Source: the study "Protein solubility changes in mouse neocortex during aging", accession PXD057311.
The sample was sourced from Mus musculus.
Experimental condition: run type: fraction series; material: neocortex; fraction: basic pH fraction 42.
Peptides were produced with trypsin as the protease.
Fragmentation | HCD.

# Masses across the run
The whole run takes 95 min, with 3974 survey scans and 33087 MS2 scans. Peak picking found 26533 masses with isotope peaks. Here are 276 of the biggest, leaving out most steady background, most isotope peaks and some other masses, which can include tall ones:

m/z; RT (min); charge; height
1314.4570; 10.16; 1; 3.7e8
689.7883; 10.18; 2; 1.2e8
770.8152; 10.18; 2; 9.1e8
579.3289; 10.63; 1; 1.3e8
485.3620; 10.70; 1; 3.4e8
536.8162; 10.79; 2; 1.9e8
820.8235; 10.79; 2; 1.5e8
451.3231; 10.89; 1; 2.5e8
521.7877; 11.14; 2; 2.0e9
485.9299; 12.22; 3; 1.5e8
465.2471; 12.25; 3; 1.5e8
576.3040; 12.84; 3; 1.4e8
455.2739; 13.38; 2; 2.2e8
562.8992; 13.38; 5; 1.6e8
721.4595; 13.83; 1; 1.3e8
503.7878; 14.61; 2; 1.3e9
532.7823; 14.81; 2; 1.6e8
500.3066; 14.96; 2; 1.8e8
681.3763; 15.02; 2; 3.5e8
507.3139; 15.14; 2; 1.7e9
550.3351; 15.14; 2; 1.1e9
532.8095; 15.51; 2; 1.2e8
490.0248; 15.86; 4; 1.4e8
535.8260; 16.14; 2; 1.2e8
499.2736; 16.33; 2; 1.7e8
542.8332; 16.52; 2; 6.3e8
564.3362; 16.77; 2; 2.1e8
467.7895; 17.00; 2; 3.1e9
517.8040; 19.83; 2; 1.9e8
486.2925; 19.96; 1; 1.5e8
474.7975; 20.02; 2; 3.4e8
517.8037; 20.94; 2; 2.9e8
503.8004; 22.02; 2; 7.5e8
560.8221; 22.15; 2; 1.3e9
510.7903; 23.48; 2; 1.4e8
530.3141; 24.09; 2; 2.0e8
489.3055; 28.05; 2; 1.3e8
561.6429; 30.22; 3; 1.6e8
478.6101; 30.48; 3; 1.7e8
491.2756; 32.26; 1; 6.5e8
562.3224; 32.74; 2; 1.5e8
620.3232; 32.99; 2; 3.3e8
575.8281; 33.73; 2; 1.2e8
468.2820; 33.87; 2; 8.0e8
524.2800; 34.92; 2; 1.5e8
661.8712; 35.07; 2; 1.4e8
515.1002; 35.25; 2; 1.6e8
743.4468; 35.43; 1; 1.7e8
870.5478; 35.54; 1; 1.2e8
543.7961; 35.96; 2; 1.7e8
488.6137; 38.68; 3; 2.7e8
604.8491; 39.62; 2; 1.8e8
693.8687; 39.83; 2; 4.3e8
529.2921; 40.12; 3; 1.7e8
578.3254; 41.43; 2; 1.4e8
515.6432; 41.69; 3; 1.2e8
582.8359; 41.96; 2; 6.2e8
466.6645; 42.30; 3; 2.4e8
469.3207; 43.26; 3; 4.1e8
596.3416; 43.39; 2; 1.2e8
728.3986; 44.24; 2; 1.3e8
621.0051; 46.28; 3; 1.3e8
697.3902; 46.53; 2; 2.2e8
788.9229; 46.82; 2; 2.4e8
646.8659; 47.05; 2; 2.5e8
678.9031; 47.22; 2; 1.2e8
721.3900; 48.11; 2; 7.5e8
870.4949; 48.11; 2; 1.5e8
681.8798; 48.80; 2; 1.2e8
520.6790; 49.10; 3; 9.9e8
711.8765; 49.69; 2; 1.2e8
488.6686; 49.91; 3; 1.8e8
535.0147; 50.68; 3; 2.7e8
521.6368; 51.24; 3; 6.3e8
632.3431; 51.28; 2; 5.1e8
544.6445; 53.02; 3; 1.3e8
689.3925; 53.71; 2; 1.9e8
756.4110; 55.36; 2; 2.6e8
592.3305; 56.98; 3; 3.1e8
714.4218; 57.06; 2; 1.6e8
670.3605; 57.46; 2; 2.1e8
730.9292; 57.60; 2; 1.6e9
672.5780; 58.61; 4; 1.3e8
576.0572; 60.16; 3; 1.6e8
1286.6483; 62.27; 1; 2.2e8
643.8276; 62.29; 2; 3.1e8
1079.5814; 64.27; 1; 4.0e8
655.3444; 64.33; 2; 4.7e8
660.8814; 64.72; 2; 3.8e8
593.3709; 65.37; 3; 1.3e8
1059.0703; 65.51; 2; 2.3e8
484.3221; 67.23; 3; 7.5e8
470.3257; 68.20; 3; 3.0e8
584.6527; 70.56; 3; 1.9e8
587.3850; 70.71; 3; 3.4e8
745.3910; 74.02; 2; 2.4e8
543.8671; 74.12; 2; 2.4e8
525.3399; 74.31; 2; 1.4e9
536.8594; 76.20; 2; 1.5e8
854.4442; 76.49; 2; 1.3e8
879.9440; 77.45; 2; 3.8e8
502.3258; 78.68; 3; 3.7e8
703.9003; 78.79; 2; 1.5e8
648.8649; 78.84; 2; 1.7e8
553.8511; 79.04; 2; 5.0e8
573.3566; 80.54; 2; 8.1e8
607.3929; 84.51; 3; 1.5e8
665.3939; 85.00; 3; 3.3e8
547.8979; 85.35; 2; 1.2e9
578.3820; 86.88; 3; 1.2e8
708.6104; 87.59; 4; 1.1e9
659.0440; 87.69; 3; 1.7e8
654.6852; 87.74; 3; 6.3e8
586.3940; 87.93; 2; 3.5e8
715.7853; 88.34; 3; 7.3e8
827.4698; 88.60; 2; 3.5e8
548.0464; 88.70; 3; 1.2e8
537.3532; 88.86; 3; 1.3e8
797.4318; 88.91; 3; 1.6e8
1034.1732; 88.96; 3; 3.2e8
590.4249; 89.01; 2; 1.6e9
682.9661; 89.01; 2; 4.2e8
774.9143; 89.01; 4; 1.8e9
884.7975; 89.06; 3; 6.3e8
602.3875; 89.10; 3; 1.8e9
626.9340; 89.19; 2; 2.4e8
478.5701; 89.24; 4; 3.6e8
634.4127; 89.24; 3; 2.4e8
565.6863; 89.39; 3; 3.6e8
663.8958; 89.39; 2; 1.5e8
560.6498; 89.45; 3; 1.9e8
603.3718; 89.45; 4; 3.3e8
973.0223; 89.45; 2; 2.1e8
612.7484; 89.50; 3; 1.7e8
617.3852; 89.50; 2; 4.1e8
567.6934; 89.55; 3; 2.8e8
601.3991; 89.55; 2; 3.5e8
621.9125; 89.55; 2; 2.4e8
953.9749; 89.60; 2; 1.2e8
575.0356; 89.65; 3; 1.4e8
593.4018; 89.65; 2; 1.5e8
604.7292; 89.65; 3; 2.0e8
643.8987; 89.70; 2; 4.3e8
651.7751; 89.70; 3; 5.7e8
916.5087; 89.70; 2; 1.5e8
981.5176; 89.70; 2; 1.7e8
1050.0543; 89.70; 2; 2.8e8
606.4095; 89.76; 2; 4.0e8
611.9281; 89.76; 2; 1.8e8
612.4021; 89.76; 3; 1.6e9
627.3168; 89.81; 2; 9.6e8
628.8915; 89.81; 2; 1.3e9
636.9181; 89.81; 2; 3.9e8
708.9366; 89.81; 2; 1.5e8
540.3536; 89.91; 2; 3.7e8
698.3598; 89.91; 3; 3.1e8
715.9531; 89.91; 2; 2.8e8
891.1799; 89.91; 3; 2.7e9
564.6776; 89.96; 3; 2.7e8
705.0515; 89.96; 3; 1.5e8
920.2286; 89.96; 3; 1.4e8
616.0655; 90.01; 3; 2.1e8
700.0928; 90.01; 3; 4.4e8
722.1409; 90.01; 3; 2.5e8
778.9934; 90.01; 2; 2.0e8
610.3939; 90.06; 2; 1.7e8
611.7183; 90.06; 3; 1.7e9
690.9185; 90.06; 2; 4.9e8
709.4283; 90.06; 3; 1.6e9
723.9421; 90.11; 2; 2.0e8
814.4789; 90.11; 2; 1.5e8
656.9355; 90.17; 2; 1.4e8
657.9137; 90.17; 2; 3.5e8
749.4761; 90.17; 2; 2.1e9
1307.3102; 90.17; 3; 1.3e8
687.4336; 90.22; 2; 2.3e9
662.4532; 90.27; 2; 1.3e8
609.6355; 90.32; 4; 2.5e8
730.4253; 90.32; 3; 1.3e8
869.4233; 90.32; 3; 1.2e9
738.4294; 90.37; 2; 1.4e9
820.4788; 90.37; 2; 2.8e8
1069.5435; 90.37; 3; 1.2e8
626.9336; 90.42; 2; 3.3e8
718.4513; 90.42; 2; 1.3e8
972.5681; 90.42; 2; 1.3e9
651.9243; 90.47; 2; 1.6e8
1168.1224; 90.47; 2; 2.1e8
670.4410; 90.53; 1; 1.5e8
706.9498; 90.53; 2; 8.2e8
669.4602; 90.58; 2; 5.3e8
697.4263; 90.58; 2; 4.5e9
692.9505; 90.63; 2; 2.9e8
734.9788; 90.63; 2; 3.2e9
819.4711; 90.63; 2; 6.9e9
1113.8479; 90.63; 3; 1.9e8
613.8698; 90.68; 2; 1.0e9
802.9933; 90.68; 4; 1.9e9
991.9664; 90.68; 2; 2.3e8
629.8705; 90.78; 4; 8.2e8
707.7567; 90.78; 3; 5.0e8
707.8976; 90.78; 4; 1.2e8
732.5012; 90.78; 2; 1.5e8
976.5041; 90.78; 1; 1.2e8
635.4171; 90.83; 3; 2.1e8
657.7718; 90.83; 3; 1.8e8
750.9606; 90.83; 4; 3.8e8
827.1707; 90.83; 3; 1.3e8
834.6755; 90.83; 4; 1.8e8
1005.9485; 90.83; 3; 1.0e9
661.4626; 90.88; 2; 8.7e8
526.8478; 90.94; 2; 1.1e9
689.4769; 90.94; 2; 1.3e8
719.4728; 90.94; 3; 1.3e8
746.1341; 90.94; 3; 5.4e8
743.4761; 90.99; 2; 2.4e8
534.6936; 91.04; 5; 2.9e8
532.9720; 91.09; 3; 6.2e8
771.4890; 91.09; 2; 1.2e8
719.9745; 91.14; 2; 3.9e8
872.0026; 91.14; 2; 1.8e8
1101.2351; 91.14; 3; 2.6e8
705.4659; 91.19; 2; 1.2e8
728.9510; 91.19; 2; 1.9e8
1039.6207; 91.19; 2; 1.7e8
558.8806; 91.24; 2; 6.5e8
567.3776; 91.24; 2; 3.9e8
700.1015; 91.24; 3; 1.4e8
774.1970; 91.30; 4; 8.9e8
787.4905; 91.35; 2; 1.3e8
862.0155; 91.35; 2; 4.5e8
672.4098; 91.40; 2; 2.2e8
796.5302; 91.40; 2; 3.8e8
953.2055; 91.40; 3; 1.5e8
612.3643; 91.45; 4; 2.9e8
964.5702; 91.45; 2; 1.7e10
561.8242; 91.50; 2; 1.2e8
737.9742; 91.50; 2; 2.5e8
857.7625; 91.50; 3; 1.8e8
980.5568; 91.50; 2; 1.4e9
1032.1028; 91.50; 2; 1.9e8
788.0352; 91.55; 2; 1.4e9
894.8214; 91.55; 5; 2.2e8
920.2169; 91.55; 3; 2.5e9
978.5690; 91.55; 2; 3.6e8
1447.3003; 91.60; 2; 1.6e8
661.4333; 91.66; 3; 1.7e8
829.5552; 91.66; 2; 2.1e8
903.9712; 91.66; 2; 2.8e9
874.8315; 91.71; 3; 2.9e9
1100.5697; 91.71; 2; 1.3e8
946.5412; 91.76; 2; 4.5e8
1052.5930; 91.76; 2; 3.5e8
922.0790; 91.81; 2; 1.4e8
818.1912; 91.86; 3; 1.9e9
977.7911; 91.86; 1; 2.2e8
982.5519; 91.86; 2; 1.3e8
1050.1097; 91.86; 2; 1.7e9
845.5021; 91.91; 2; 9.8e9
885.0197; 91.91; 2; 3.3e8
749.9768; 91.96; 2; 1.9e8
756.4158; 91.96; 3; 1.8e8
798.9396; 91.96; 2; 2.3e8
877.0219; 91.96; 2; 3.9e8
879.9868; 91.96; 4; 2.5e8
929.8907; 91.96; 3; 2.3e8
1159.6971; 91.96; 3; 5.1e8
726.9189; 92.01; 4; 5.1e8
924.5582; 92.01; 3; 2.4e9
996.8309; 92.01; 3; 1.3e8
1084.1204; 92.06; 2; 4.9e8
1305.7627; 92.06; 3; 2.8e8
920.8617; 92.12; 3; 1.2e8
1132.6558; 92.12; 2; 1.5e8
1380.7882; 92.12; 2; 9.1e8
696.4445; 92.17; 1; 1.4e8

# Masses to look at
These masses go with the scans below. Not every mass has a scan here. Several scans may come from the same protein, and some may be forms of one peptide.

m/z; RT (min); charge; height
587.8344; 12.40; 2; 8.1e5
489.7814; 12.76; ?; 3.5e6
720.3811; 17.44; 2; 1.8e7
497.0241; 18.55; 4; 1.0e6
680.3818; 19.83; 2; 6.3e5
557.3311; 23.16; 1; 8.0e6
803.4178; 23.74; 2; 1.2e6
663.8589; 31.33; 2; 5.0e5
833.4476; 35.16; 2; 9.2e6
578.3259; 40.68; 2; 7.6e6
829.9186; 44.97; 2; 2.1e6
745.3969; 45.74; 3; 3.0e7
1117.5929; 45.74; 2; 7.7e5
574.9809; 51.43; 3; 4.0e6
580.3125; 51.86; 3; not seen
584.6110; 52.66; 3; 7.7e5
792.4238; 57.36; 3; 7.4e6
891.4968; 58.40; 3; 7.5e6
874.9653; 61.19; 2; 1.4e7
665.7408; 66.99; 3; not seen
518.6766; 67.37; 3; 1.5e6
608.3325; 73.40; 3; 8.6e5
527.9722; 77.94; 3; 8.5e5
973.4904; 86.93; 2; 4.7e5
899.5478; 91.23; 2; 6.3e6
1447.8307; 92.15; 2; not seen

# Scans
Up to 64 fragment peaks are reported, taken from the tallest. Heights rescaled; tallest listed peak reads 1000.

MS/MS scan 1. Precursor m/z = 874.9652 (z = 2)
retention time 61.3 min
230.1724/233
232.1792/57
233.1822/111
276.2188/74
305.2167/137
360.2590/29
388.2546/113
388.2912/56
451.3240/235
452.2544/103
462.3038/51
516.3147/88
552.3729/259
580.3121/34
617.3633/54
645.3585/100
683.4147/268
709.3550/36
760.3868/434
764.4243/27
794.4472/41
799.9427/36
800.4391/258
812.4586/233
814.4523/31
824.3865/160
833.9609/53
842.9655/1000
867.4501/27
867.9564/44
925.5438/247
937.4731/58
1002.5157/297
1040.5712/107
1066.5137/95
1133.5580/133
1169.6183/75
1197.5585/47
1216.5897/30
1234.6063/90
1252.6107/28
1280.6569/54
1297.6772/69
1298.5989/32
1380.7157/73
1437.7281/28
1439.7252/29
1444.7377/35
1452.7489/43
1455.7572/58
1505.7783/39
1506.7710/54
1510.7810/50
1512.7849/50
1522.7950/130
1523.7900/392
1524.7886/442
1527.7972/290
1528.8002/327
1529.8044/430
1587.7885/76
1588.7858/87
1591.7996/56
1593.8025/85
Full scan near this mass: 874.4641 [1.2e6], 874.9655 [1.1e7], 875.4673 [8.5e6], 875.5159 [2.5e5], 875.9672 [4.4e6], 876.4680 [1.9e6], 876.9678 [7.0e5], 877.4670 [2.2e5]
Explained peaks: 451.3240 = y1, 552.3729 = y2, 683.4147 = y3, 812.4586 = y4, 925.5438 = y5, 1040.5712 = y6, 1169.6183 = y7, 1297.6772 = y8, 452.2544 = b1, 580.3121 = b2, 709.3550 = b3, 824.3865 = b4, 937.4731 = b5, 1066.5137 = b6, 1197.5585 = b7, 1298.5989 = b8, 794.4472 = y4-H2O, 1280.6569 = y8-NH3, 516.3147 = b2-CH4SO, 645.3585 = b3-CH4SO, 760.3868 = b4-CH4SO, 1002.5157 = b6-CH4SO, 1133.5580 = b7-CH4SO, 1234.6063 = b8-CH4SO, 842.9655 = parent-CH4SO 2+, 305.2167 = cleaved tag
Likeliest peptide: [TMTpro]-M[Oxidation]QEDIEMTK[TMTpro]
Estimated probability: 0.99
From: Excitatory amino acid transporter 2 (Slc1a2, P43006)

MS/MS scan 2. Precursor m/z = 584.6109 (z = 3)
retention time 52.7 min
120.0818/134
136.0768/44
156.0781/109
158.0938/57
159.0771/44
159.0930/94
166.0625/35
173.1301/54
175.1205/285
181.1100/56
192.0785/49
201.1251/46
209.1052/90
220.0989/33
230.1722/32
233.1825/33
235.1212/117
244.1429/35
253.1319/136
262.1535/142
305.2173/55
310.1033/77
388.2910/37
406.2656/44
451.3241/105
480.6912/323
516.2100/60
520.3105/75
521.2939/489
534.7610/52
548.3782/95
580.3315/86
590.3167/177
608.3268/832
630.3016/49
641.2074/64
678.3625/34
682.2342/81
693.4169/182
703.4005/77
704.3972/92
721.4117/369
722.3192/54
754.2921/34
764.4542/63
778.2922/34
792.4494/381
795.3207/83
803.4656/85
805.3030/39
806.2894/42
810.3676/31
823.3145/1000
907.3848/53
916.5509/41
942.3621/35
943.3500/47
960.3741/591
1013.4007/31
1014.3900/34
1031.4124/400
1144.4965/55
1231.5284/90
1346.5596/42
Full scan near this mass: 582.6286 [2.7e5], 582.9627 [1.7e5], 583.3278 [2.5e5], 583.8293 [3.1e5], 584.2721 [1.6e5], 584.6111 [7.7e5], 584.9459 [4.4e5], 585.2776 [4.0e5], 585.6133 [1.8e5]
Explained peaks: nothing assigned
Likeliest peptide: no confident match

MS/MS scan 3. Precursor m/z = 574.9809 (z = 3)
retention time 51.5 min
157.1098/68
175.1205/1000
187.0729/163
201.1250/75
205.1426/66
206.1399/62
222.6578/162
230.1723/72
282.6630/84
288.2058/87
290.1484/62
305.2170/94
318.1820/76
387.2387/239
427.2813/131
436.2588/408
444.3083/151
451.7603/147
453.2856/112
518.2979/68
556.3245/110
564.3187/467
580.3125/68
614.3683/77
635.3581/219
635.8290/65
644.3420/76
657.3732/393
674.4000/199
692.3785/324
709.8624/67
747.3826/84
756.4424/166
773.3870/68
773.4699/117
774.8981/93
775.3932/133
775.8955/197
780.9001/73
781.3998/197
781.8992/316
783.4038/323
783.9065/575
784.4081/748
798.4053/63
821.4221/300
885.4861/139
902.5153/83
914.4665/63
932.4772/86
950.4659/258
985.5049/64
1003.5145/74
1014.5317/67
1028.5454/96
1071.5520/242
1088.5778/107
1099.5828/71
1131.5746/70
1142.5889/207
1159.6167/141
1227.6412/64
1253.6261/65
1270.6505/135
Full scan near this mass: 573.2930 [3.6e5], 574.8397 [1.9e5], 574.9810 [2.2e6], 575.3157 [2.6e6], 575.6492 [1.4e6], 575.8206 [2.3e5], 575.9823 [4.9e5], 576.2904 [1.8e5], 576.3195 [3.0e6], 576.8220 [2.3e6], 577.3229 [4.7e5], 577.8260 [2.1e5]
Explained peaks: 175.1205 = y1, 444.3083 = y3, 222.6578 = y3 2+, 674.4000 = y5, 773.4699 = y6, 387.2387 = y6 2+, 902.5153 = y7, 451.7603 = y7 2+, 1088.5778 = y9, 1159.6167 = y10, 580.3125 = y10 2+, 644.3420 = y11 2+, 436.2588 = b1, 564.3187 = b2, 635.3581 = b3, 692.3785 = b4, 821.4221 = b5, 950.4659 = b6, 157.1098 = y1-H2O, 427.2813 = y3-NH3, 556.3245 = y4-NH3, 657.3732 = y5-NH3, 756.4424 = y6-NH3, 885.4861 = y7-NH3, 1014.5317 = y8-NH3, 1071.5520 = y9-NH3, 1142.5889 = y10-NH3, 1270.6505 = y11-NH3, 635.8290 = y11-NH3 2+, 187.0729 = internal GE, 201.1250 = internal VT, 305.2170 = cleaved tag
Likeliest peptide: [TMTpro]-MQAGEEVTELRR
Estimated probability: 0.99
From: RNA-binding protein 26 (Rbm26, Q6NZN0)

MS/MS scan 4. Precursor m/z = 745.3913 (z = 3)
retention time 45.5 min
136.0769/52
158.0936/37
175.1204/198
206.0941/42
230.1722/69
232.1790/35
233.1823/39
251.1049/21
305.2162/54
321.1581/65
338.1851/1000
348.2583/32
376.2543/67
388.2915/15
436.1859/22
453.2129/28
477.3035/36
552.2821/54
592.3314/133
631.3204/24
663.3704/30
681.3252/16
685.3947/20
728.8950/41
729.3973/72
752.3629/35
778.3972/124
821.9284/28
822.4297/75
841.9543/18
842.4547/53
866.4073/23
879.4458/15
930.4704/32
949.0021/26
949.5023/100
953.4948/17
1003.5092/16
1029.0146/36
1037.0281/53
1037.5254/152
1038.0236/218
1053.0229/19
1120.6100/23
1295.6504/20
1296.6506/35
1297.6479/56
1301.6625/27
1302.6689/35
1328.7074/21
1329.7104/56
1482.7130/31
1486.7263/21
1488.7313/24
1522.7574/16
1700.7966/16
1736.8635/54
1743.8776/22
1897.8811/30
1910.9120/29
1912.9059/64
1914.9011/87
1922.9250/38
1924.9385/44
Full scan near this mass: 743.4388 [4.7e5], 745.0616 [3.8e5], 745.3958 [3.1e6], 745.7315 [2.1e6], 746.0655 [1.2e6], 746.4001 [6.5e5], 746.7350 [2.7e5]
Explained peaks: 175.1204 = y1, 338.1851 = y2, 453.2129 = y3, 552.2821 = y4, 681.3252 = y5, 752.3629 = y6, 866.4073 = y7, 728.8950 = y10 2+, 821.9284 = y12 2+, 376.2543 = b1, 477.3035 = b2, 592.3314 = b3, 663.3704 = b4, 778.3972 = b5, 879.4458 = b6, 841.9543 = b11 2+, 949.0021 = b13 2+, 158.0936 = y1-NH3, 321.1581 = y2-NH3, 436.1859 = y3-NH3, 348.2583 = a1, 136.0769 = imm. Y, 305.2162 = cleaved tag, 729.3973 = y10 2+ iso1
Likeliest peptide: [TMTpro]-ATDADTGK[TMTpro]NAEVDYR
Estimated probability: 0.90
From: Cadherin-10 (Cdh10, P70408)

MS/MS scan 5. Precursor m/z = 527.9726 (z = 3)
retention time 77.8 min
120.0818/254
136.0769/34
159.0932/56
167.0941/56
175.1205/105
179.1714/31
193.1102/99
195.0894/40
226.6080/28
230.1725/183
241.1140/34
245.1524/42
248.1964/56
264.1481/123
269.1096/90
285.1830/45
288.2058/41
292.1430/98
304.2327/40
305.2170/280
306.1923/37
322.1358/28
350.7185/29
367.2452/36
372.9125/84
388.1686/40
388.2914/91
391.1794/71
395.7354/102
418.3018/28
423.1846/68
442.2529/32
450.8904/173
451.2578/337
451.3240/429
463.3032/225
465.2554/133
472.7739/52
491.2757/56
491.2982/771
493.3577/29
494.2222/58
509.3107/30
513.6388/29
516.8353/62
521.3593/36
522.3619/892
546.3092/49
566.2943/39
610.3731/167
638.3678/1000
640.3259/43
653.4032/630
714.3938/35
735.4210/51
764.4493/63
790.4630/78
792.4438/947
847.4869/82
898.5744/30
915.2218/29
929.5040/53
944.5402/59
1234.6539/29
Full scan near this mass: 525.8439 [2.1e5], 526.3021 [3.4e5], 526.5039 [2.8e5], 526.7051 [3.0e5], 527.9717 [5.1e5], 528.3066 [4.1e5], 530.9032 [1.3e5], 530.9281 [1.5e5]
Explained peaks: 451.3240 = y1, 522.3619 = y2, 653.4032 = y3, 790.4630 = y4, 395.7354 = y4 2+, 847.4869 = y5, 944.5402 = y6, 472.7739 = y6 2+, 546.3092 = y7 2+, 491.2982 = b1, 638.3678 = b2, 735.4210 = b3, 792.4438 = b4, 929.5040 = b5, 465.2554 = b5 2+, 566.2943 = b7 2+, 463.3032 = a1, 610.3731 = a2, 764.4493 = a4, 167.0941 = internal GH-CO, 195.0894 = internal GH, 241.1140 = internal HM-CO, 269.1096 = internal HM, 292.1430 = internal PGH, 423.1846 = internal PGHM, 494.2222 = internal PGHMA, 120.0818 = imm. F, 159.0932 = imm. W, 305.2170 = cleaved tag
Likeliest peptide: [TMTpro]-WFPGHMAK[TMTpro]
Estimated probability: 0.99
From: Mitochondrial ribosome-associated GTPase 1 (Mtg1, Q8R2R6)

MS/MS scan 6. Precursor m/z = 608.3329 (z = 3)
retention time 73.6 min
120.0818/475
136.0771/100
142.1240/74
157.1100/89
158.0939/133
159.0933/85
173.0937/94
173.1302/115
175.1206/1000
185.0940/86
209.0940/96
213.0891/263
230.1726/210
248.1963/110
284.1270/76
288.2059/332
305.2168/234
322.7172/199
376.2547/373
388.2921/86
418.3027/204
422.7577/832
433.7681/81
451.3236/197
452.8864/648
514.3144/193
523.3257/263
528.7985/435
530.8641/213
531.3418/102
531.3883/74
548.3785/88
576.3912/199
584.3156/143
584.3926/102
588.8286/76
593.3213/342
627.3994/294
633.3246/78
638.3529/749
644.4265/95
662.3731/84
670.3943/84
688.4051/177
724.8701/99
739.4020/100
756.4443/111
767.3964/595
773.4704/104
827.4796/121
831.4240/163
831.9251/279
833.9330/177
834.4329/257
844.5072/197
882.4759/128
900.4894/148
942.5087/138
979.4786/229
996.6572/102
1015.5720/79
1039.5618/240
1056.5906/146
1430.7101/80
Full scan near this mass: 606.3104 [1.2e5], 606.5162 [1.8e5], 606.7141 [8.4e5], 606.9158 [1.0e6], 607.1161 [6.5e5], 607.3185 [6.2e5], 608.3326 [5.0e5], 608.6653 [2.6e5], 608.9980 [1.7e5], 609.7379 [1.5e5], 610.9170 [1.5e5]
Explained peaks: 175.1206 = y1, 531.3418 = y4, 644.4265 = y5, 322.7172 = y5 2+, 773.4704 = y6, 844.5072 = y7, 422.7577 = y7 2+, 1056.5906 = y9, 528.7985 = y9 2+, 593.3213 = y10 2+, 376.2547 = b1, 523.3257 = b2, 638.3529 = b3, 767.3964 = b4, 979.4786 = b6, 157.1100 = y1-H2O, 158.0939 = y1-NH3, 514.3144 = y4-NH3, 627.3994 = y5-NH3, 756.4443 = y6-NH3, 827.4796 = y7-NH3, 942.5087 = y8-NH3, 1039.5618 = y9-NH3, 584.3156 = y10-H2O 2+, 1430.7101 = y12-NH3, 739.4020 = a4, 185.0940 = internal PD-CO, 213.0891 = internal PD, 284.1270 = internal PDA, 120.0818 = imm. F, 305.2168 = cleaved tag
Likeliest peptide: [TMTpro]-AFDEPDAELSIRR
Estimated probability: 0.99
From: Transient receptor potential cation channel subfamily M member 2 (Trpm2, Q91YD4)

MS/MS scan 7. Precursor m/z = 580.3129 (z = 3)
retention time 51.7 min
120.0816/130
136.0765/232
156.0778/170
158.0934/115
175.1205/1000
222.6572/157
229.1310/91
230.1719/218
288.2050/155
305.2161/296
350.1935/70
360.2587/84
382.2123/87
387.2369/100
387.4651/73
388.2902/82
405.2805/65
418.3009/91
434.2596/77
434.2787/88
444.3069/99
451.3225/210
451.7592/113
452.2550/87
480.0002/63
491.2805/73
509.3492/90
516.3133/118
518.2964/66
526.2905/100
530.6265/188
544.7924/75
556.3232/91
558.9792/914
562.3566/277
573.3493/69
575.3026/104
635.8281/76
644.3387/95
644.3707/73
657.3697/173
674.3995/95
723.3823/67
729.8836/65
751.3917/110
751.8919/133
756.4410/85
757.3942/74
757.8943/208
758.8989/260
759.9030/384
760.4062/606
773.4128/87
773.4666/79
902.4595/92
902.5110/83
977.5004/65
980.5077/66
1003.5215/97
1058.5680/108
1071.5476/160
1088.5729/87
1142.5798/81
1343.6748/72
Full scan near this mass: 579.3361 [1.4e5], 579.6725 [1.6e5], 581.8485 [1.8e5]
Compared with scan 3, the neutral mass is about 16.00 Da heavier. The peaks in common include that scan's y3 2+, y5, y6, y6 2+, y7, y7 2+, y9 and y11 2+. Moved by the same mass: that scan's b1 to 452.2550.
Explained peaks: 175.1205 = y1, 444.3069 = y3, 222.6572 = y3 2+, 573.3493 = y4, 674.3995 = y5, 773.4666 = y6, 387.2369 = y6 2+, 902.5110 = y7, 451.7592 = y7 2+, 1088.5729 = y9, 544.7924 = y9 2+, 644.3387 = y11 2+, 452.2550 = b1, 158.0934 = y1-NH3, 556.3232 = y4-NH3, 657.3697 = y5-NH3, 756.4410 = y6-NH3, 1071.5476 = y9-NH3, 1142.5798 = y10-NH3, 635.8281 = y11-NH3 2+, 516.3133 = b2-CH4SO, 644.3707 = b4-CH4SO, 773.4128 = b5-CH4SO, 902.4595 = b6-CH4SO, 558.9792 = parent-CH4SO 3+, 305.2161 = cleaved tag
Likeliest peptide: [TMTpro]-M[Oxidation]QAGEEVTELRR
Estimated probability: 0.99
From: RNA-binding protein 26 (Rbm26, Q6NZN0)

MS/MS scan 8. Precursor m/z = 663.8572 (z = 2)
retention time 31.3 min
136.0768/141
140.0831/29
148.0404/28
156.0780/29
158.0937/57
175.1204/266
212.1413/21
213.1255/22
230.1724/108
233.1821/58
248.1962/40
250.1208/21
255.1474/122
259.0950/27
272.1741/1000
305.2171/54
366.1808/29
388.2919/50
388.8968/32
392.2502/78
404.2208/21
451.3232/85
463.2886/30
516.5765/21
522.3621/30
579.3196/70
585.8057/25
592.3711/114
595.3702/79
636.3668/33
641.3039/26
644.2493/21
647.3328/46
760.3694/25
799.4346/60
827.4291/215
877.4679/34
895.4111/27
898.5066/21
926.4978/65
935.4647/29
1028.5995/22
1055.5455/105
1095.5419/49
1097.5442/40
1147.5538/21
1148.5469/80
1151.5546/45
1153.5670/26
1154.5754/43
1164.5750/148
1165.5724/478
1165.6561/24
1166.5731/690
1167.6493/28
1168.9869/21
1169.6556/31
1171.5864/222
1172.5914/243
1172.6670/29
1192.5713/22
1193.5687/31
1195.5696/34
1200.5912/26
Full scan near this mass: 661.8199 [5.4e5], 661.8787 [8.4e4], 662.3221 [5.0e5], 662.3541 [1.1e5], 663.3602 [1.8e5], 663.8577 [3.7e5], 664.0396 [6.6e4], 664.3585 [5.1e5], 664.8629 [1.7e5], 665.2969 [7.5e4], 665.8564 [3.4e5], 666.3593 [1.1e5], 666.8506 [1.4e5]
Explained peaks: 175.1204 = y1, 272.1741 = y2, 935.4647 = y8, 392.2502 = b1, 463.2886 = b2, 827.4291 = b5, 926.4978 = b6, 1055.5455 = b7, 158.0937 = y1-NH3, 255.1474 = y2-NH3, 760.3694 = y6-NH3, 647.3328 = b4-NH3, 799.4346 = a5, 898.5066 = a6, 136.0768 = imm. Y, 305.2171 = cleaved tag
Likeliest peptide: [TMTpro]-SASNYVEPR
Estimated probability: 0.99
From: Serine/threonine-protein phosphatase with EF-hands 1 (Ppef1, O35655)

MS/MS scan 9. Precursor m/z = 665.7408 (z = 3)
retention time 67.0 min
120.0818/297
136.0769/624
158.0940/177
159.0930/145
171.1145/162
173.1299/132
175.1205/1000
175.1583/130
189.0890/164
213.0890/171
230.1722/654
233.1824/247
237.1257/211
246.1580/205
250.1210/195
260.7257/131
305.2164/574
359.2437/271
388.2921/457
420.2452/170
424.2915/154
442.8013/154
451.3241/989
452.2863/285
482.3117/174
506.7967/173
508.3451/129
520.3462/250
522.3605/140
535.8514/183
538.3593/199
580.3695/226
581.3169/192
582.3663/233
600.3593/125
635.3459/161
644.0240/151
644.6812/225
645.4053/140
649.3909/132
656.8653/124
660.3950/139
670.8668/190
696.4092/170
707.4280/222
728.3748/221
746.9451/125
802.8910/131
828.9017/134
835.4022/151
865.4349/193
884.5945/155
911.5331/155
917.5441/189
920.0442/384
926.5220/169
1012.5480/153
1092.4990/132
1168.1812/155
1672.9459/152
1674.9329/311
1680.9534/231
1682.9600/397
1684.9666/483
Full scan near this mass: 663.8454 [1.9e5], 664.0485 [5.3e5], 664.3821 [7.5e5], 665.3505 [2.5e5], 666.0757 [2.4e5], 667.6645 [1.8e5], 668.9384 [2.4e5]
Explained peaks: 451.3241 = y1, 582.3663 = y2, 696.4092 = y3, 1012.5480 = y6, 452.2863 = b1, 884.5945 = b2, 442.8013 = b2 2+, 535.8514 = b4 2+, 707.4280 = b7 2+, 424.2915 = a1, 120.0818 = imm. F, 305.2164 = cleaved tag
Likeliest peptide: [TMTpro]-FK[TMTpro]VSTQNMK[TMTpro]
Estimated probability: 0.99
From: Abi2 protein (Abi2, Q6AXD2)

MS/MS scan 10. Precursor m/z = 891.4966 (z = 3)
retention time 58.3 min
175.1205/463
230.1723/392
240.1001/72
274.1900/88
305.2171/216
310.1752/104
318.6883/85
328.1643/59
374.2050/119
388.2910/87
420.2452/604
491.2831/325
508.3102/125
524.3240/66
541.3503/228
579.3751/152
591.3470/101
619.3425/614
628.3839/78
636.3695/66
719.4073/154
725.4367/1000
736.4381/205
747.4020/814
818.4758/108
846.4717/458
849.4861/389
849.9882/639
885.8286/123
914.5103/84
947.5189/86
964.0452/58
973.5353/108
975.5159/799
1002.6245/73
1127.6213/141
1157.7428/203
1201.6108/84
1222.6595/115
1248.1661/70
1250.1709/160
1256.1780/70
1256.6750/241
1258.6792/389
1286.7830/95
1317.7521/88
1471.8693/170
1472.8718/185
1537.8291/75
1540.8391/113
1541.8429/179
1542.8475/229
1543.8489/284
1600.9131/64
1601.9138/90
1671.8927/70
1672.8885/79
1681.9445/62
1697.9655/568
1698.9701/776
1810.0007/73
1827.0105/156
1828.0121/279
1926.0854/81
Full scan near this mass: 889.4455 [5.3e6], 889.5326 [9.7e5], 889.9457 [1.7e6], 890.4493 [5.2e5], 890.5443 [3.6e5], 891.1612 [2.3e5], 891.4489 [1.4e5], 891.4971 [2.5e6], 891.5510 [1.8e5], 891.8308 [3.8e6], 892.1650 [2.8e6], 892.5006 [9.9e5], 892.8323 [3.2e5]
Explained peaks: 175.1205 = y1, 274.1900 = y2, 541.3503 = y5, 628.3839 = y6, 725.4367 = y7, 1157.7428 = y8, 579.3751 = y8 2+, 1286.7830 = y9, 1471.8693 = y11, 736.4381 = y11 2+, 1600.9131 = y12, 1697.9655 = y13, 849.4861 = y13 2+, 1827.0105 = y14, 1926.0854 = y15, 420.2452 = b1, 491.2831 = b2, 619.3425 = b3, 747.4020 = b4, 846.4717 = b5, 975.5159 = b6, 1201.6108 = b8, 524.3240 = y5-NH3, 591.3470 = a3, 719.4073 = a4, 818.4758 = a5, 947.5189 = a6, 885.8286 = parent-NH3 3+, 328.1643 = internal AQQ, 973.5353 = internal PEGQEK[TMTpro], 305.2171 = cleaved tag, 849.9882 = y13 2+ iso1, 1472.8718 = y11 iso1, 1601.9138 = y12 iso1, 1698.9701 = y13 iso1, 1828.0121 = y14 iso1
Likeliest peptide: [TMTpro]-DAQQVEPEGQEK[TMTpro]PSPAVVR
Estimated probability: 0.99
From: Protein PRRC2C (Prrc2c, Q3TLH4)

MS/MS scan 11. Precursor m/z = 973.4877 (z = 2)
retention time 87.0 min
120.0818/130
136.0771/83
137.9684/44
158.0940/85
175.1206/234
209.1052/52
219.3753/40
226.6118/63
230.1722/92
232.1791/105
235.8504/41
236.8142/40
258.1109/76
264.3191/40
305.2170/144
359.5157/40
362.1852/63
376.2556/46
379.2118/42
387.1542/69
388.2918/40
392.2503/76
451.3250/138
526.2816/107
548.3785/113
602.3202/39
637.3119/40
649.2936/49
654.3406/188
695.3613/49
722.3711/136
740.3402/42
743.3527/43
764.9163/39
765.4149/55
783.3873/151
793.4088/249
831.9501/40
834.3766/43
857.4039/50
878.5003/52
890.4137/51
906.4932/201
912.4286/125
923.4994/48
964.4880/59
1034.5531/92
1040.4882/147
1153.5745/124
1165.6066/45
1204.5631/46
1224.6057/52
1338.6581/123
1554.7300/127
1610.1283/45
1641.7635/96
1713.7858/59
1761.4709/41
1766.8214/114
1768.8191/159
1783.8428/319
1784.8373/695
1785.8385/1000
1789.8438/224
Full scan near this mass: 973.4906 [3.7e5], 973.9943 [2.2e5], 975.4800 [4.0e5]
Explained peaks: 175.1206 = y1, 379.2118 = y3, 526.2816 = y4, 654.3406 = y5, 783.3873 = y6, 912.4286 = y7, 1040.4882 = y8, 1153.5745 = y9, 1224.6057 = y10, 1338.6581 = y11, 1554.7300 = y13, 392.2503 = b1, 722.3711 = b4, 793.4088 = b5, 906.4932 = b6, 1034.5531 = b7, 158.0940 = y1-NH3, 362.1852 = y3-NH3, 637.3119 = y5-NH3, 765.4149 = a5, 878.5003 = a6, 964.4880 = parent-H2O 2+, 387.1542 = internal QEE, 120.0818 = imm. F, 305.2170 = cleaved tag
Likeliest peptide: [TMTpro]-SSENAIQEEQFFGR
Estimated probability: 0.99
From: Phospholipase D1 (Pld1, Q9Z280)

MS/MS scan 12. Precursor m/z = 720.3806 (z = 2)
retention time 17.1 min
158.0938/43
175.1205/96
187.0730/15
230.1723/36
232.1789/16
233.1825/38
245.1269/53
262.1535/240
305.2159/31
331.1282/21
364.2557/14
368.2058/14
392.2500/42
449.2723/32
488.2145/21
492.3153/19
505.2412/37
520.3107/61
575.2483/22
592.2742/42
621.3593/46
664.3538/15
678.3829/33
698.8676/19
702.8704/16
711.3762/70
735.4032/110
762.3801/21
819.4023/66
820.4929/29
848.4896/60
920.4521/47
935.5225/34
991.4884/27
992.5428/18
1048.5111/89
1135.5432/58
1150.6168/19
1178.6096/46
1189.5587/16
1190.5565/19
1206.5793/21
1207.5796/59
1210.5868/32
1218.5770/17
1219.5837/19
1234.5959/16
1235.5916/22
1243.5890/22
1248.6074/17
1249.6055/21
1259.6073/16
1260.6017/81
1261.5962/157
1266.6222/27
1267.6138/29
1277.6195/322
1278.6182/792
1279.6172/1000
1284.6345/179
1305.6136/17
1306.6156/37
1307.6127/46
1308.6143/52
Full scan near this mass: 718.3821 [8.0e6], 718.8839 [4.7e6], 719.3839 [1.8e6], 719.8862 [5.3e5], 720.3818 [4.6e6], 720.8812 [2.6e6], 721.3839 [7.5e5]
Explained peaks: 175.1205 = y1, 262.1535 = y2, 505.2412 = y5, 592.2742 = y6, 762.3801 = y8, 819.4023 = y9, 920.4521 = y10, 991.4884 = y11, 1048.5111 = y12, 392.2500 = b1, 449.2723 = b2, 520.3107 = b3, 621.3593 = b4, 678.3829 = b5, 735.4032 = b6, 848.4896 = b7, 935.5225 = b8, 992.5428 = b9, 1178.6096 = b11, 158.0938 = y1-NH3, 245.1269 = y2-NH3, 488.2145 = y5-NH3, 575.2483 = y6-NH3, 364.2557 = a1, 492.3153 = a3, 820.4929 = a7, 1150.6168 = a11, 711.3762 = parent-H2O 2+, 331.1282 = internal SGGE, 305.2159 = cleaved tag
Likeliest peptide: [TMTpro]-SGATGGLSGGESR
Estimated probability: 0.99
From: Centromere protein V (Cenpv, Q9CXS4)

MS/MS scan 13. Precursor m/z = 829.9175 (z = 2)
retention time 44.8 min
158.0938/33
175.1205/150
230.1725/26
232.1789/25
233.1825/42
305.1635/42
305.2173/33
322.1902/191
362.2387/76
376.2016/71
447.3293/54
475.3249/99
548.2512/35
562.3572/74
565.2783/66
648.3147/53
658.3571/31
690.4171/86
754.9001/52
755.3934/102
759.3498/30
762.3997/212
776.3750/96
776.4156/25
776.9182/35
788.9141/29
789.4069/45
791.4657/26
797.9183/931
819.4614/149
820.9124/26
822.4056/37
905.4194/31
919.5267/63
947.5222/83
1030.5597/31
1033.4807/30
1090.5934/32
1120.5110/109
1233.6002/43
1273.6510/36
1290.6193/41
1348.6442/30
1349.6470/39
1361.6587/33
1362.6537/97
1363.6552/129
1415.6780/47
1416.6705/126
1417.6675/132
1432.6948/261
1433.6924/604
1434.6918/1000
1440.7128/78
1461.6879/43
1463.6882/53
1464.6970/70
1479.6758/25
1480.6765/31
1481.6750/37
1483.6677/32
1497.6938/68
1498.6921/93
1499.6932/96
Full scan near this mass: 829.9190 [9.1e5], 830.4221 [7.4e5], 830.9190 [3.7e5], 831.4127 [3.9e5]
Explained peaks: 175.1205 = y1, 322.1902 = y2, 565.2783 = y4, 362.2387 = b1, 475.3249 = b2, 562.3572 = b3, 690.4171 = b4, 819.4614 = b5, 947.5222 = b6, 158.0938 = y1-NH3, 305.1635 = y2-NH3, 548.2512 = y4-NH3, 648.3147 = y5-CH4SO, 776.3750 = y6-CH4SO, 905.4194 = y7-CH4SO, 1033.4807 = y8-CH4SO, 1120.5110 = y9-CH4SO, 1233.6002 = y10-CH4SO, 1030.5597 = b7-CH4SO, 1273.6510 = b9-CH4SO, 447.3293 = a2, 791.4657 = a5, 919.5267 = a6, 797.9183 = parent-CH4SO 2+, 820.9124 = parent-H2O 2+, 305.2173 = cleaved tag
Likeliest peptide: [TMTpro]-GISQEQM[Oxidation]NEFR
Estimated probability: 0.99
From: Alpha-actinin-1 (Actn1, Q7TPR4)

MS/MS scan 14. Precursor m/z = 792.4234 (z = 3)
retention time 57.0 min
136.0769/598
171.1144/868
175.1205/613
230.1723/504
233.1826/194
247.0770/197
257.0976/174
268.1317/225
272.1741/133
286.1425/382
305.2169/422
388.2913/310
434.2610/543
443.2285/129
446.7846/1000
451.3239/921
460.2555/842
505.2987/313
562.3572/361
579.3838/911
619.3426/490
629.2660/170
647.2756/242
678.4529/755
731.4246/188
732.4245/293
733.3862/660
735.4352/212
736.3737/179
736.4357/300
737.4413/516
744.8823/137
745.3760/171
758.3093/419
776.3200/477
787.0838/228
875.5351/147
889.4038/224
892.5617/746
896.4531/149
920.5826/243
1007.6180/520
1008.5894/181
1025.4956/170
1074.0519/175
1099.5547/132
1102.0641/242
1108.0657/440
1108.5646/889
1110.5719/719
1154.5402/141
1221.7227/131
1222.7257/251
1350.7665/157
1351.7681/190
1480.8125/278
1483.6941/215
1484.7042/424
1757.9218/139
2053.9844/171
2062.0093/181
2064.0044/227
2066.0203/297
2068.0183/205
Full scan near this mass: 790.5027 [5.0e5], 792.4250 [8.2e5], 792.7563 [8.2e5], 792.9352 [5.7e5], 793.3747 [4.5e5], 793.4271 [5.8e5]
Explained peaks: 175.1205 = y1, 460.2555 = y4, 892.5617 = y5, 446.7846 = y5 2+, 1221.7227 = y8, 1350.7665 = y9, 434.2610 = b1, 505.2987 = b2, 619.3426 = b3, 733.3862 = b4, 896.4531 = b5, 1025.4956 = b6, 1154.5402 = b7, 1483.6941 = b10, 443.2285 = y4-NH3, 875.5351 = y5-NH3, 268.1317 = internal PTS-H2O, 286.1425 = internal PTS, 136.0769 = imm. Y, 305.2169 = cleaved tag, 1351.7681 = y9 iso1
Likeliest peptide: [TMTpro]-EANNYEETLDK[TMTpro]PTSR
Estimated probability: 0.99
From: Secretogranin-3 (Scg3, P47867)

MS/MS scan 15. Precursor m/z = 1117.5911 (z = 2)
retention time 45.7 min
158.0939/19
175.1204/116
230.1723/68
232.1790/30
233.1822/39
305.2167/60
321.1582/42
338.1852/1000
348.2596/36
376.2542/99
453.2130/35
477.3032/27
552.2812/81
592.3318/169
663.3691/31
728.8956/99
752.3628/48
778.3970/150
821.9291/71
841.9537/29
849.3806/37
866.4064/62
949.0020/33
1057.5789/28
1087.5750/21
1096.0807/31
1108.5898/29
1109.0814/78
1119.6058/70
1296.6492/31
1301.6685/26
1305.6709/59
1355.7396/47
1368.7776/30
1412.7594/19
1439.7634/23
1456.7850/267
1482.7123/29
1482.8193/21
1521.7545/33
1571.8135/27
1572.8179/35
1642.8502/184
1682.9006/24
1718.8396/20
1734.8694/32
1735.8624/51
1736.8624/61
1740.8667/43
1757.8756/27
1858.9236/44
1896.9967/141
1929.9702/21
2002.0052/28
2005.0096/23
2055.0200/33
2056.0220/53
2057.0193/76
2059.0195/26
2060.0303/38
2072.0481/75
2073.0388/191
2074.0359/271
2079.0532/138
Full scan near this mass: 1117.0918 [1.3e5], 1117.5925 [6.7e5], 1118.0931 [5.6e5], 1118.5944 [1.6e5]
Same neutral mass as scan 4, in a different charge state and at about the same time. The peaks in common include scan 4's y1, y2, y3, y4, y6, y7, y10 2+ and y12 2+.
Explained peaks: 175.1204 = y1, 338.1852 = y2, 453.2130 = y3, 552.2812 = y4, 752.3628 = y6, 866.4064 = y7, 1355.7396 = y9, 1456.7850 = y10, 728.8956 = y10 2+, 1571.8135 = y11, 1642.8502 = y12, 821.9291 = y12 2+, 1757.8756 = y13, 1858.9236 = y14, 376.2542 = b1, 477.3032 = b2, 592.3318 = b3, 663.3691 = b4, 778.3970 = b5, 1368.7776 = b8, 1482.8193 = b9, 1682.9006 = b11, 841.9537 = b11 2+, 1896.9967 = b13, 949.0020 = b13 2+, 158.0939 = y1-NH3, 321.1582 = y2-NH3, 849.3806 = y7-NH3, 1439.7634 = y10-NH3, 348.2596 = a1, 1108.5898 = parent-H2O 2+, 1109.0814 = parent-NH3 2+, 305.2167 = cleaved tag, 1572.8179 = y11 iso1
Likeliest peptide: [TMTpro]-ATDADTGK[TMTpro]NAEVDYR
Estimated probability: 0.99
From: Cadherin-10 (Cdh10, P70408)

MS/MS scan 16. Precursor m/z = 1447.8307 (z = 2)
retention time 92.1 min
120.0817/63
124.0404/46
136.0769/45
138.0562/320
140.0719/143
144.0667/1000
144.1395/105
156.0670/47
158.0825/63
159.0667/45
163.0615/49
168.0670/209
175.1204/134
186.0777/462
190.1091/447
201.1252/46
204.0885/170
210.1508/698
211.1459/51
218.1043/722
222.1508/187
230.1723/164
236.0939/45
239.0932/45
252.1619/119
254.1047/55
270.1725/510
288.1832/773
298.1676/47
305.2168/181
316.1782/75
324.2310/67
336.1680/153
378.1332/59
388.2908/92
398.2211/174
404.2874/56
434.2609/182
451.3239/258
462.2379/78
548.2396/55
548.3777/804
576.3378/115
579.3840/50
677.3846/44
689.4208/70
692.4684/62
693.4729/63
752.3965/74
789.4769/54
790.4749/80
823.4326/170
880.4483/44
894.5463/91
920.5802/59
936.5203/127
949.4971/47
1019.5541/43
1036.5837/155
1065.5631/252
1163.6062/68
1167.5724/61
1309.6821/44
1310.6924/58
Explained peaks: 451.3239 = y1, 548.3777 = y2, 1036.5837 = y6, 434.2609 = b1, 752.3965 = b4, 823.4326 = b5, 936.5203 = b6, 1065.5631 = b7, 1309.6821 = b9, 1019.5541 = y6-NH3, 324.2310 = internal LPI, 120.0817 = imm. F, 136.0769 = imm. Y, 305.2168 = cleaved tag, 1310.6924 = b9 iso1
Likeliest peptide: [TMTpro]-EGFNALEPFLPILIPNYNPK[TMTpro]
Estimated probability: 0.90
From: Small ribosomal subunit protein mS29 (Dap3, Q9ER88)
Likely also present: [TMTpro]-EAALTNEEVGADLEQVEVLQK[TMTpro], 2+, precursor 1447.30. Ions: 576.3378 = b3, 579.3840 = y2, 689.4208 = b4, 692.4684 = y3, 790.4749 = b5, 920.5802 = y5

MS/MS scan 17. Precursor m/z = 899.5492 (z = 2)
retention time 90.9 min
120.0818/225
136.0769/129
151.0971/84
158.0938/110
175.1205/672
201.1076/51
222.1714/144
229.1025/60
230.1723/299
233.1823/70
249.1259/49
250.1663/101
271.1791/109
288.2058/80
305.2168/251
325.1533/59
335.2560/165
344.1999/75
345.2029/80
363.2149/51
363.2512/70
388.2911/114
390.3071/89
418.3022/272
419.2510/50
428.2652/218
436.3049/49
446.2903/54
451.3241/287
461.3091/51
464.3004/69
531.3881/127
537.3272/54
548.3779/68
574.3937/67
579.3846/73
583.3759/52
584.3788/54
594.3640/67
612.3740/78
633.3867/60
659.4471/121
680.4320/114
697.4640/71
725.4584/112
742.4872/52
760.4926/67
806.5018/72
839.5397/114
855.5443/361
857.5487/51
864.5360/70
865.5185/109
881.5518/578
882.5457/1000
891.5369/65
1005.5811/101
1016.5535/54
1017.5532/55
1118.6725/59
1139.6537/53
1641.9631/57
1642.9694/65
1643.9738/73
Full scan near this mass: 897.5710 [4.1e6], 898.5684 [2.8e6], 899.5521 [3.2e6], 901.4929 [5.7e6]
Explained peaks: 451.3241 = y1, 579.3846 = y2, 680.4320 = y3, 1139.6537 = y7, 418.3022 = b1, 531.3881 = b2, 659.4471 = b3, 760.4926 = b4, 891.5369 = b5, 1005.5811 = b6, 1118.6725 = b7, 742.4872 = b4-H2O, 390.3071 = a1, 305.2168 = cleaved tag
Likeliest peptide: [TMTpro]-LLQTMNLTQK[TMTpro]
Estimated probability: 0.99
From: WASH complex subunit 4 (Washc4, Q3UMB9)

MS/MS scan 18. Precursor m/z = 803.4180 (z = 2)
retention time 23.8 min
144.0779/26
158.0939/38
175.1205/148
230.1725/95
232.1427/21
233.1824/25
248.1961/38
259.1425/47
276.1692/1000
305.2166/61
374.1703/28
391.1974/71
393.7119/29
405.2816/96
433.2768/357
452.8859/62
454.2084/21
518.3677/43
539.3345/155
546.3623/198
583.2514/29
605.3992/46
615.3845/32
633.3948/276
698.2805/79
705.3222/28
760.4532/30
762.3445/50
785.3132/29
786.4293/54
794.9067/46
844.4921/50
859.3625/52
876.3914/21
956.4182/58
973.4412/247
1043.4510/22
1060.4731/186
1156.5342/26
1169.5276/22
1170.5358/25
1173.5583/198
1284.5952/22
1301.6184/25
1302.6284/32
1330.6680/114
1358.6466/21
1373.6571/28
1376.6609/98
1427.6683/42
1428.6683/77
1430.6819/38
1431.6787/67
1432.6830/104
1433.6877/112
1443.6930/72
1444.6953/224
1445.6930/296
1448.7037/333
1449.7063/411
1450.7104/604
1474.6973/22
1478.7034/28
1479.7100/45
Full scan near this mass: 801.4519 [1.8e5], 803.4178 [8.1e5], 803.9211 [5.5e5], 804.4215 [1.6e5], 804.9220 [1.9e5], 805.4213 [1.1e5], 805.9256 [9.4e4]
Explained peaks: 175.1205 = y1, 276.1692 = y2, 391.1974 = y3, 705.3222 = y6, 762.3445 = y7, 876.3914 = y8, 973.4412 = y9, 1060.4731 = y10, 1173.5583 = y11, 433.2768 = b1, 546.3623 = b2, 633.3948 = b3, 844.4921 = b5, 1330.6680 = b10, 158.0939 = y1-NH3, 259.1425 = y2-NH3, 374.1703 = y3-NH3, 859.3625 = y8-NH3, 956.4182 = y9-NH3, 1043.4510 = y10-NH3, 1156.5342 = y11-NH3, 615.3845 = b3-H2O, 405.2816 = a1, 518.3677 = a2, 605.3992 = a3, 794.9067 = parent-NH3 2+, 454.2084 = internal PNGGQ, 583.2514 = internal PNGGQE, 305.2166 = cleaved tag
Likeliest peptide: [TMTpro]-QLSPNGGQEDTR
Estimated probability: 0.99
From: C-Jun-amino-terminal kinase-interacting protein 3 (Mapk8ip3, Q9ESN9)

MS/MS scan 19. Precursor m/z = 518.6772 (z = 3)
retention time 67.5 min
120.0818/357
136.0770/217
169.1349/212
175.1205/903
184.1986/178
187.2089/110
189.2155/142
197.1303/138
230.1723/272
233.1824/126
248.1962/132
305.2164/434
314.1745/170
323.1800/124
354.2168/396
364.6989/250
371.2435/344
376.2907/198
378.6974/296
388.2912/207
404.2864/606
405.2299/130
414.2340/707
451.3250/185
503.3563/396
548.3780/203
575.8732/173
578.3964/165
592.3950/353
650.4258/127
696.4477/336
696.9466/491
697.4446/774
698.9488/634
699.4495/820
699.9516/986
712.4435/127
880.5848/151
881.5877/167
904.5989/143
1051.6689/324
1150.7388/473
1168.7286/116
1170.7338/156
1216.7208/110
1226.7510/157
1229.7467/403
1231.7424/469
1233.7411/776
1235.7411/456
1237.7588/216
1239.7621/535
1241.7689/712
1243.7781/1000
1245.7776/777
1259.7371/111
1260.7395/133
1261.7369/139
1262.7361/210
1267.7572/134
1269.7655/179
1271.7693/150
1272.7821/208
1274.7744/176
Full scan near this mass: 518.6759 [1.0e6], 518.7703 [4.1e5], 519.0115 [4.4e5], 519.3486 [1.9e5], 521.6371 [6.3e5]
Explained peaks: 175.1205 = y1, 371.2435 = y3, 904.5989 = y5, 1051.6689 = y6, 1150.7388 = y7, 575.8732 = y7 2+, 404.2864 = b1, 503.3563 = b2, 650.4258 = b3, 592.3950 = b5 2+, 354.2168 = y3-NH3, 376.2907 = a1, 120.0818 = imm. F, 305.2164 = cleaved tag
Likeliest peptide: [TMTpro]-VVFTK[TMTpro]PVR
Estimated probability: 0.99
From: U5 small nuclear ribonucleoprotein TSSC4 (Tssc4, Q9JHE7)

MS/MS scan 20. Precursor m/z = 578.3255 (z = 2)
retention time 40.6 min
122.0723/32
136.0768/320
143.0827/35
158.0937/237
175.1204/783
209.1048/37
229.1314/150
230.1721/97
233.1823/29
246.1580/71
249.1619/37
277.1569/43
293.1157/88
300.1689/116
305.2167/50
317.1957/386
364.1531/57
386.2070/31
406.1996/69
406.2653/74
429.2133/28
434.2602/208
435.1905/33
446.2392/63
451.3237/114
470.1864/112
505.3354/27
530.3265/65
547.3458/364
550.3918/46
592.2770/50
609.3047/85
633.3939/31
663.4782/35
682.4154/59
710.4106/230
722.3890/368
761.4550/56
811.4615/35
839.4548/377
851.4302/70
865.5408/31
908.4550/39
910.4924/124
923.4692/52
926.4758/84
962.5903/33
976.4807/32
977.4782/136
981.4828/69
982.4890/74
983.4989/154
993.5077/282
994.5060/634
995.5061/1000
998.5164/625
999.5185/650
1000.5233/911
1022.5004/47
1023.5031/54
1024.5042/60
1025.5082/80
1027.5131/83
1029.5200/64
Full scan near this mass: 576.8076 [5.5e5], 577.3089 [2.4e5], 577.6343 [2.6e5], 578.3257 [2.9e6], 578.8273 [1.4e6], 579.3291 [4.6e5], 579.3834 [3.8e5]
Explained peaks: 175.1204 = y1, 246.1580 = y2, 317.1957 = y3, 446.2392 = y4, 609.3047 = y5, 722.3890 = y6, 434.2602 = b1, 547.3458 = b2, 710.4106 = b3, 839.4548 = b4, 910.4924 = b5, 158.0937 = y1-NH3, 229.1314 = y2-NH3, 300.1689 = y3-NH3, 429.2133 = y4-NH3, 592.2770 = y5-NH3, 406.2653 = a1, 682.4154 = a3, 811.4615 = a4, 364.1531 = internal YEA, 406.1996 = internal LYE, 435.1905 = internal YEAA, 136.0768 = imm. Y, 305.2167 = cleaved tag
Likeliest peptide: [TMTpro]-ELYEAAR
Estimated probability: 0.99
From: Calmodulin-binding transcription activator 1 (Camta1, A2A891) (or a close relative)

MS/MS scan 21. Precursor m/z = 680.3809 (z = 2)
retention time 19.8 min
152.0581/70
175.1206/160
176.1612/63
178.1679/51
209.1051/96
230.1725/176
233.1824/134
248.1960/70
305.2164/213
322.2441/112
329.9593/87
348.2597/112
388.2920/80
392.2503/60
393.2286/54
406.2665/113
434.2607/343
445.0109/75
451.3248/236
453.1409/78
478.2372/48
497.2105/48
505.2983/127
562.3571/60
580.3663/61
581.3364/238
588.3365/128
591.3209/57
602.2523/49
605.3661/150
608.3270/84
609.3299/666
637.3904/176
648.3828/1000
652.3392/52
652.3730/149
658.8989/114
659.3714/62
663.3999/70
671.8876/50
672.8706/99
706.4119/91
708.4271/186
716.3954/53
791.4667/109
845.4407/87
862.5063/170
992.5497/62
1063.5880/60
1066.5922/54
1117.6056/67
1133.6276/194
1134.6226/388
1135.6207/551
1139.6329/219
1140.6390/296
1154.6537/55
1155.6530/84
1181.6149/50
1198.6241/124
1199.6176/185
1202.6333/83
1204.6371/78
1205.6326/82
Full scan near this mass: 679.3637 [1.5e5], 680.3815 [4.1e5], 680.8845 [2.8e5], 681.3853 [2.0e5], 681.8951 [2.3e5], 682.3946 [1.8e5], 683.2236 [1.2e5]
Explained peaks: 451.3248 = y1, 580.3663 = y2, 637.3904 = y3, 708.4271 = y4, 434.2607 = b1, 505.2983 = b2, 652.3392 = b3, 562.3571 = y2-H2O, 791.4667 = y5-CH4SO, 862.5063 = y6-CH4SO, 588.3365 = b3-CH4SO, 659.3714 = b4-CH4SO, 716.3954 = b5-CH4SO, 845.4407 = b6-CH4SO, 406.2665 = a1, 648.3828 = parent-CH4SO 2+, 305.2164 = cleaved tag
Likeliest peptide: [TMTpro]-EAM[Oxidation]AGEK[TMTpro]
Estimated probability: 0.90
From: IQ motif and SEC7 domain-containing protein 3 (Iqsec3, Q3TES0)

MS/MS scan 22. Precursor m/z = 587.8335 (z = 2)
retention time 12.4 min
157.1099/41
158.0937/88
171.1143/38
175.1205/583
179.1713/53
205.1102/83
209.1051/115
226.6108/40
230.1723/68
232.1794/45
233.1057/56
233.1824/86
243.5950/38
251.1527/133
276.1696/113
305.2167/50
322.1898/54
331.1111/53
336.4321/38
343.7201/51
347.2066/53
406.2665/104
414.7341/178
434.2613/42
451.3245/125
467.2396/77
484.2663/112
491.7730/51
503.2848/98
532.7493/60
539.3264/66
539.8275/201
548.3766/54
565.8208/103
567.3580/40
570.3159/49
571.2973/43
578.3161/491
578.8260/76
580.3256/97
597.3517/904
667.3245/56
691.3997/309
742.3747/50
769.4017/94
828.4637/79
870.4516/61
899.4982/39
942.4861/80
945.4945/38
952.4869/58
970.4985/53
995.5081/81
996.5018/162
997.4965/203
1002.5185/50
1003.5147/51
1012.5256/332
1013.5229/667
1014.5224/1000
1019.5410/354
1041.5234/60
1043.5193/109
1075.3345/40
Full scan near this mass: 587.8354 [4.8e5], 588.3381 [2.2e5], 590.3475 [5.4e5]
Explained peaks: 175.1205 = y1, 276.1696 = y2, 347.2066 = y3, 484.2663 = y4, 597.3517 = y5, 769.4017 = y7, 406.2665 = b1, 578.3161 = b3, 691.3997 = b4, 828.4637 = b5, 414.7341 = b5 2+, 899.4982 = b6, 157.1099 = y1-H2O, 158.0937 = y1-NH3, 467.2396 = y4-NH3, 580.3256 = y5-NH3, 491.7730 = b7-H2O 2+, 578.8260 = parent-H2O 2+, 322.1898 = internal IHA, 305.2167 = cleaved tag
Likeliest peptide: [TMTpro]-TGDIHATR
Estimated probability: 0.99
From: Cadherin-10 (Cdh10, P70408)

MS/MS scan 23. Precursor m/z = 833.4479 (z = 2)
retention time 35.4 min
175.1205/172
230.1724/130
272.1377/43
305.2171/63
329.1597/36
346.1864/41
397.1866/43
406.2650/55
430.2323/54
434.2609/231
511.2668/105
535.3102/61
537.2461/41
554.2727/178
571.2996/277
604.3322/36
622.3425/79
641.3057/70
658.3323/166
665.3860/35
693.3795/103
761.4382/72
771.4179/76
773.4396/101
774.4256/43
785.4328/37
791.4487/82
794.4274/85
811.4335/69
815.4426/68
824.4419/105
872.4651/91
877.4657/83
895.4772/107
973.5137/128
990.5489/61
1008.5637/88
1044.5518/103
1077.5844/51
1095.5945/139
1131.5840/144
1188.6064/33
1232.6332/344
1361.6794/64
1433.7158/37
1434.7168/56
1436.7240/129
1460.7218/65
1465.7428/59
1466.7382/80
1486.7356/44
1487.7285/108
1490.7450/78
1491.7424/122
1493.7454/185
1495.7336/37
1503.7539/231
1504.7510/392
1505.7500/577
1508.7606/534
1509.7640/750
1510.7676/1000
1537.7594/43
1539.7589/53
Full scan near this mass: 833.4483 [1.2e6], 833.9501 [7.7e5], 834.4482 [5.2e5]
Explained peaks: 175.1205 = y1, 346.1864 = y3, 571.2996 = y6, 658.3323 = y7, 771.4179 = y8, 872.4651 = y9, 973.5137 = y10, 1044.5518 = y11, 1131.5840 = y12, 1232.6332 = y13, 434.2609 = b1, 535.3102 = b2, 622.3425 = b3, 693.3795 = b4, 794.4274 = b5, 895.4772 = b6, 1008.5637 = b7, 1095.5945 = b8, 272.1377 = y2-NH3, 329.1597 = y3-NH3, 554.2727 = y6-NH3, 641.3057 = y7-NH3, 604.3322 = b3-H2O, 877.4657 = b6-H2O, 990.5489 = b7-H2O, 1077.5844 = b8-H2O, 406.2650 = a1, 665.3860 = a4, 824.4419 = parent-H2O 2+, 397.1866 = internal PGAGN, 305.2171 = cleaved tag
Likeliest peptide: [TMTpro]-ETSATTLSPGAGNR
Estimated probability: 0.99
From: Testis-expressed protein 264 homolog (Tex264, E9Q137)

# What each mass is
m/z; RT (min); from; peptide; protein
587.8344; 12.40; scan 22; [TMTpro]-TGDIHATR; Cdh10
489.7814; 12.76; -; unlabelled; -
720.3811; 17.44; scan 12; [TMTpro]-SGATGGLSGGESR; Cenpv
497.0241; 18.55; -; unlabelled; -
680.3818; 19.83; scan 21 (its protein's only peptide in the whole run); [TMTpro]-EAM[Oxidation]AGEK[TMTpro]; Iqsec3 (rests on one peptide)
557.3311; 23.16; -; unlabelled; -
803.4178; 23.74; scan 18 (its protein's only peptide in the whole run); [TMTpro]-QLSPNGGQEDTR; Mapk8ip3 (rests on one peptide)
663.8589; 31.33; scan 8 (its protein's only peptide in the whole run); [TMTpro]-SASNYVEPR; Ppef1 (rests on one peptide)
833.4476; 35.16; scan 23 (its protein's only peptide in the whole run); [TMTpro]-ETSATTLSPGAGNR; Tex264 (rests on one peptide)
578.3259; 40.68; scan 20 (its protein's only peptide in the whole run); [TMTpro]-ELYEAAR; Camta1 (or a close relative) (rests on one peptide)
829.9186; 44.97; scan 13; [TMTpro]-GISQEQM[Oxidation]NEFR; Actn1
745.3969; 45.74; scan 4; [TMTpro]-ATDADTGK[TMTpro]NAEVDYR; Cdh10
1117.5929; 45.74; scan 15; [TMTpro]-ATDADTGK[TMTpro]NAEVDYR; Cdh10
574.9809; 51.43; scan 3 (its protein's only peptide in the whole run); [TMTpro]-MQAGEEVTELRR; Rbm26 (rests on one peptide)
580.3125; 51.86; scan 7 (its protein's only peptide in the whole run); [TMTpro]-M[Oxidation]QAGEEVTELRR; Rbm26 (rests on one peptide)
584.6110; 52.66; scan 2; unlabelled; -
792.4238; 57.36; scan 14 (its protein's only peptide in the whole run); [TMTpro]-EANNYEETLDK[TMTpro]PTSR; Scg3 (rests on one peptide)
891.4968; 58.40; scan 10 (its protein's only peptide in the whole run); [TMTpro]-DAQQVEPEGQEK[TMTpro]PSPAVVR; Prrc2c (rests on one peptide)
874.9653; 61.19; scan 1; [TMTpro]-M[Oxidation]QEDIEMTK[TMTpro]; Slc1a2
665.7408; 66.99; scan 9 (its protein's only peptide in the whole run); [TMTpro]-FK[TMTpro]VSTQNMK[TMTpro]; Abi2 (rests on one peptide)
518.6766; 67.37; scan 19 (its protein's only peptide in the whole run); [TMTpro]-VVFTK[TMTpro]PVR; Tssc4 (rests on one peptide)
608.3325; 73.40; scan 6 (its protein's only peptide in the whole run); [TMTpro]-AFDEPDAELSIRR; Trpm2 (rests on one peptide)
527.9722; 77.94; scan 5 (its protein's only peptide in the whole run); [TMTpro]-WFPGHMAK[TMTpro]; Mtg1 (rests on one peptide)
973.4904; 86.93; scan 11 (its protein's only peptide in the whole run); [TMTpro]-SSENAIQEEQFFGR; Pld1 (rests on one peptide)
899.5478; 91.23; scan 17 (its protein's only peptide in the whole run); [TMTpro]-LLQTMNLTQK[TMTpro]; Washc4 (rests on one peptide)
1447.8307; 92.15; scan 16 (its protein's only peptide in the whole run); [TMTpro]-EGFNALEPFLPILIPNYNPK[TMTpro]; Dap3 (rests on one peptide)

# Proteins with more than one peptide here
- Scans 4, 15 and 22: 2 peptides of Cadherin-10 (Cdh10, P70408). These scans cover residues 108-115 and 293-307 of its 788 residues.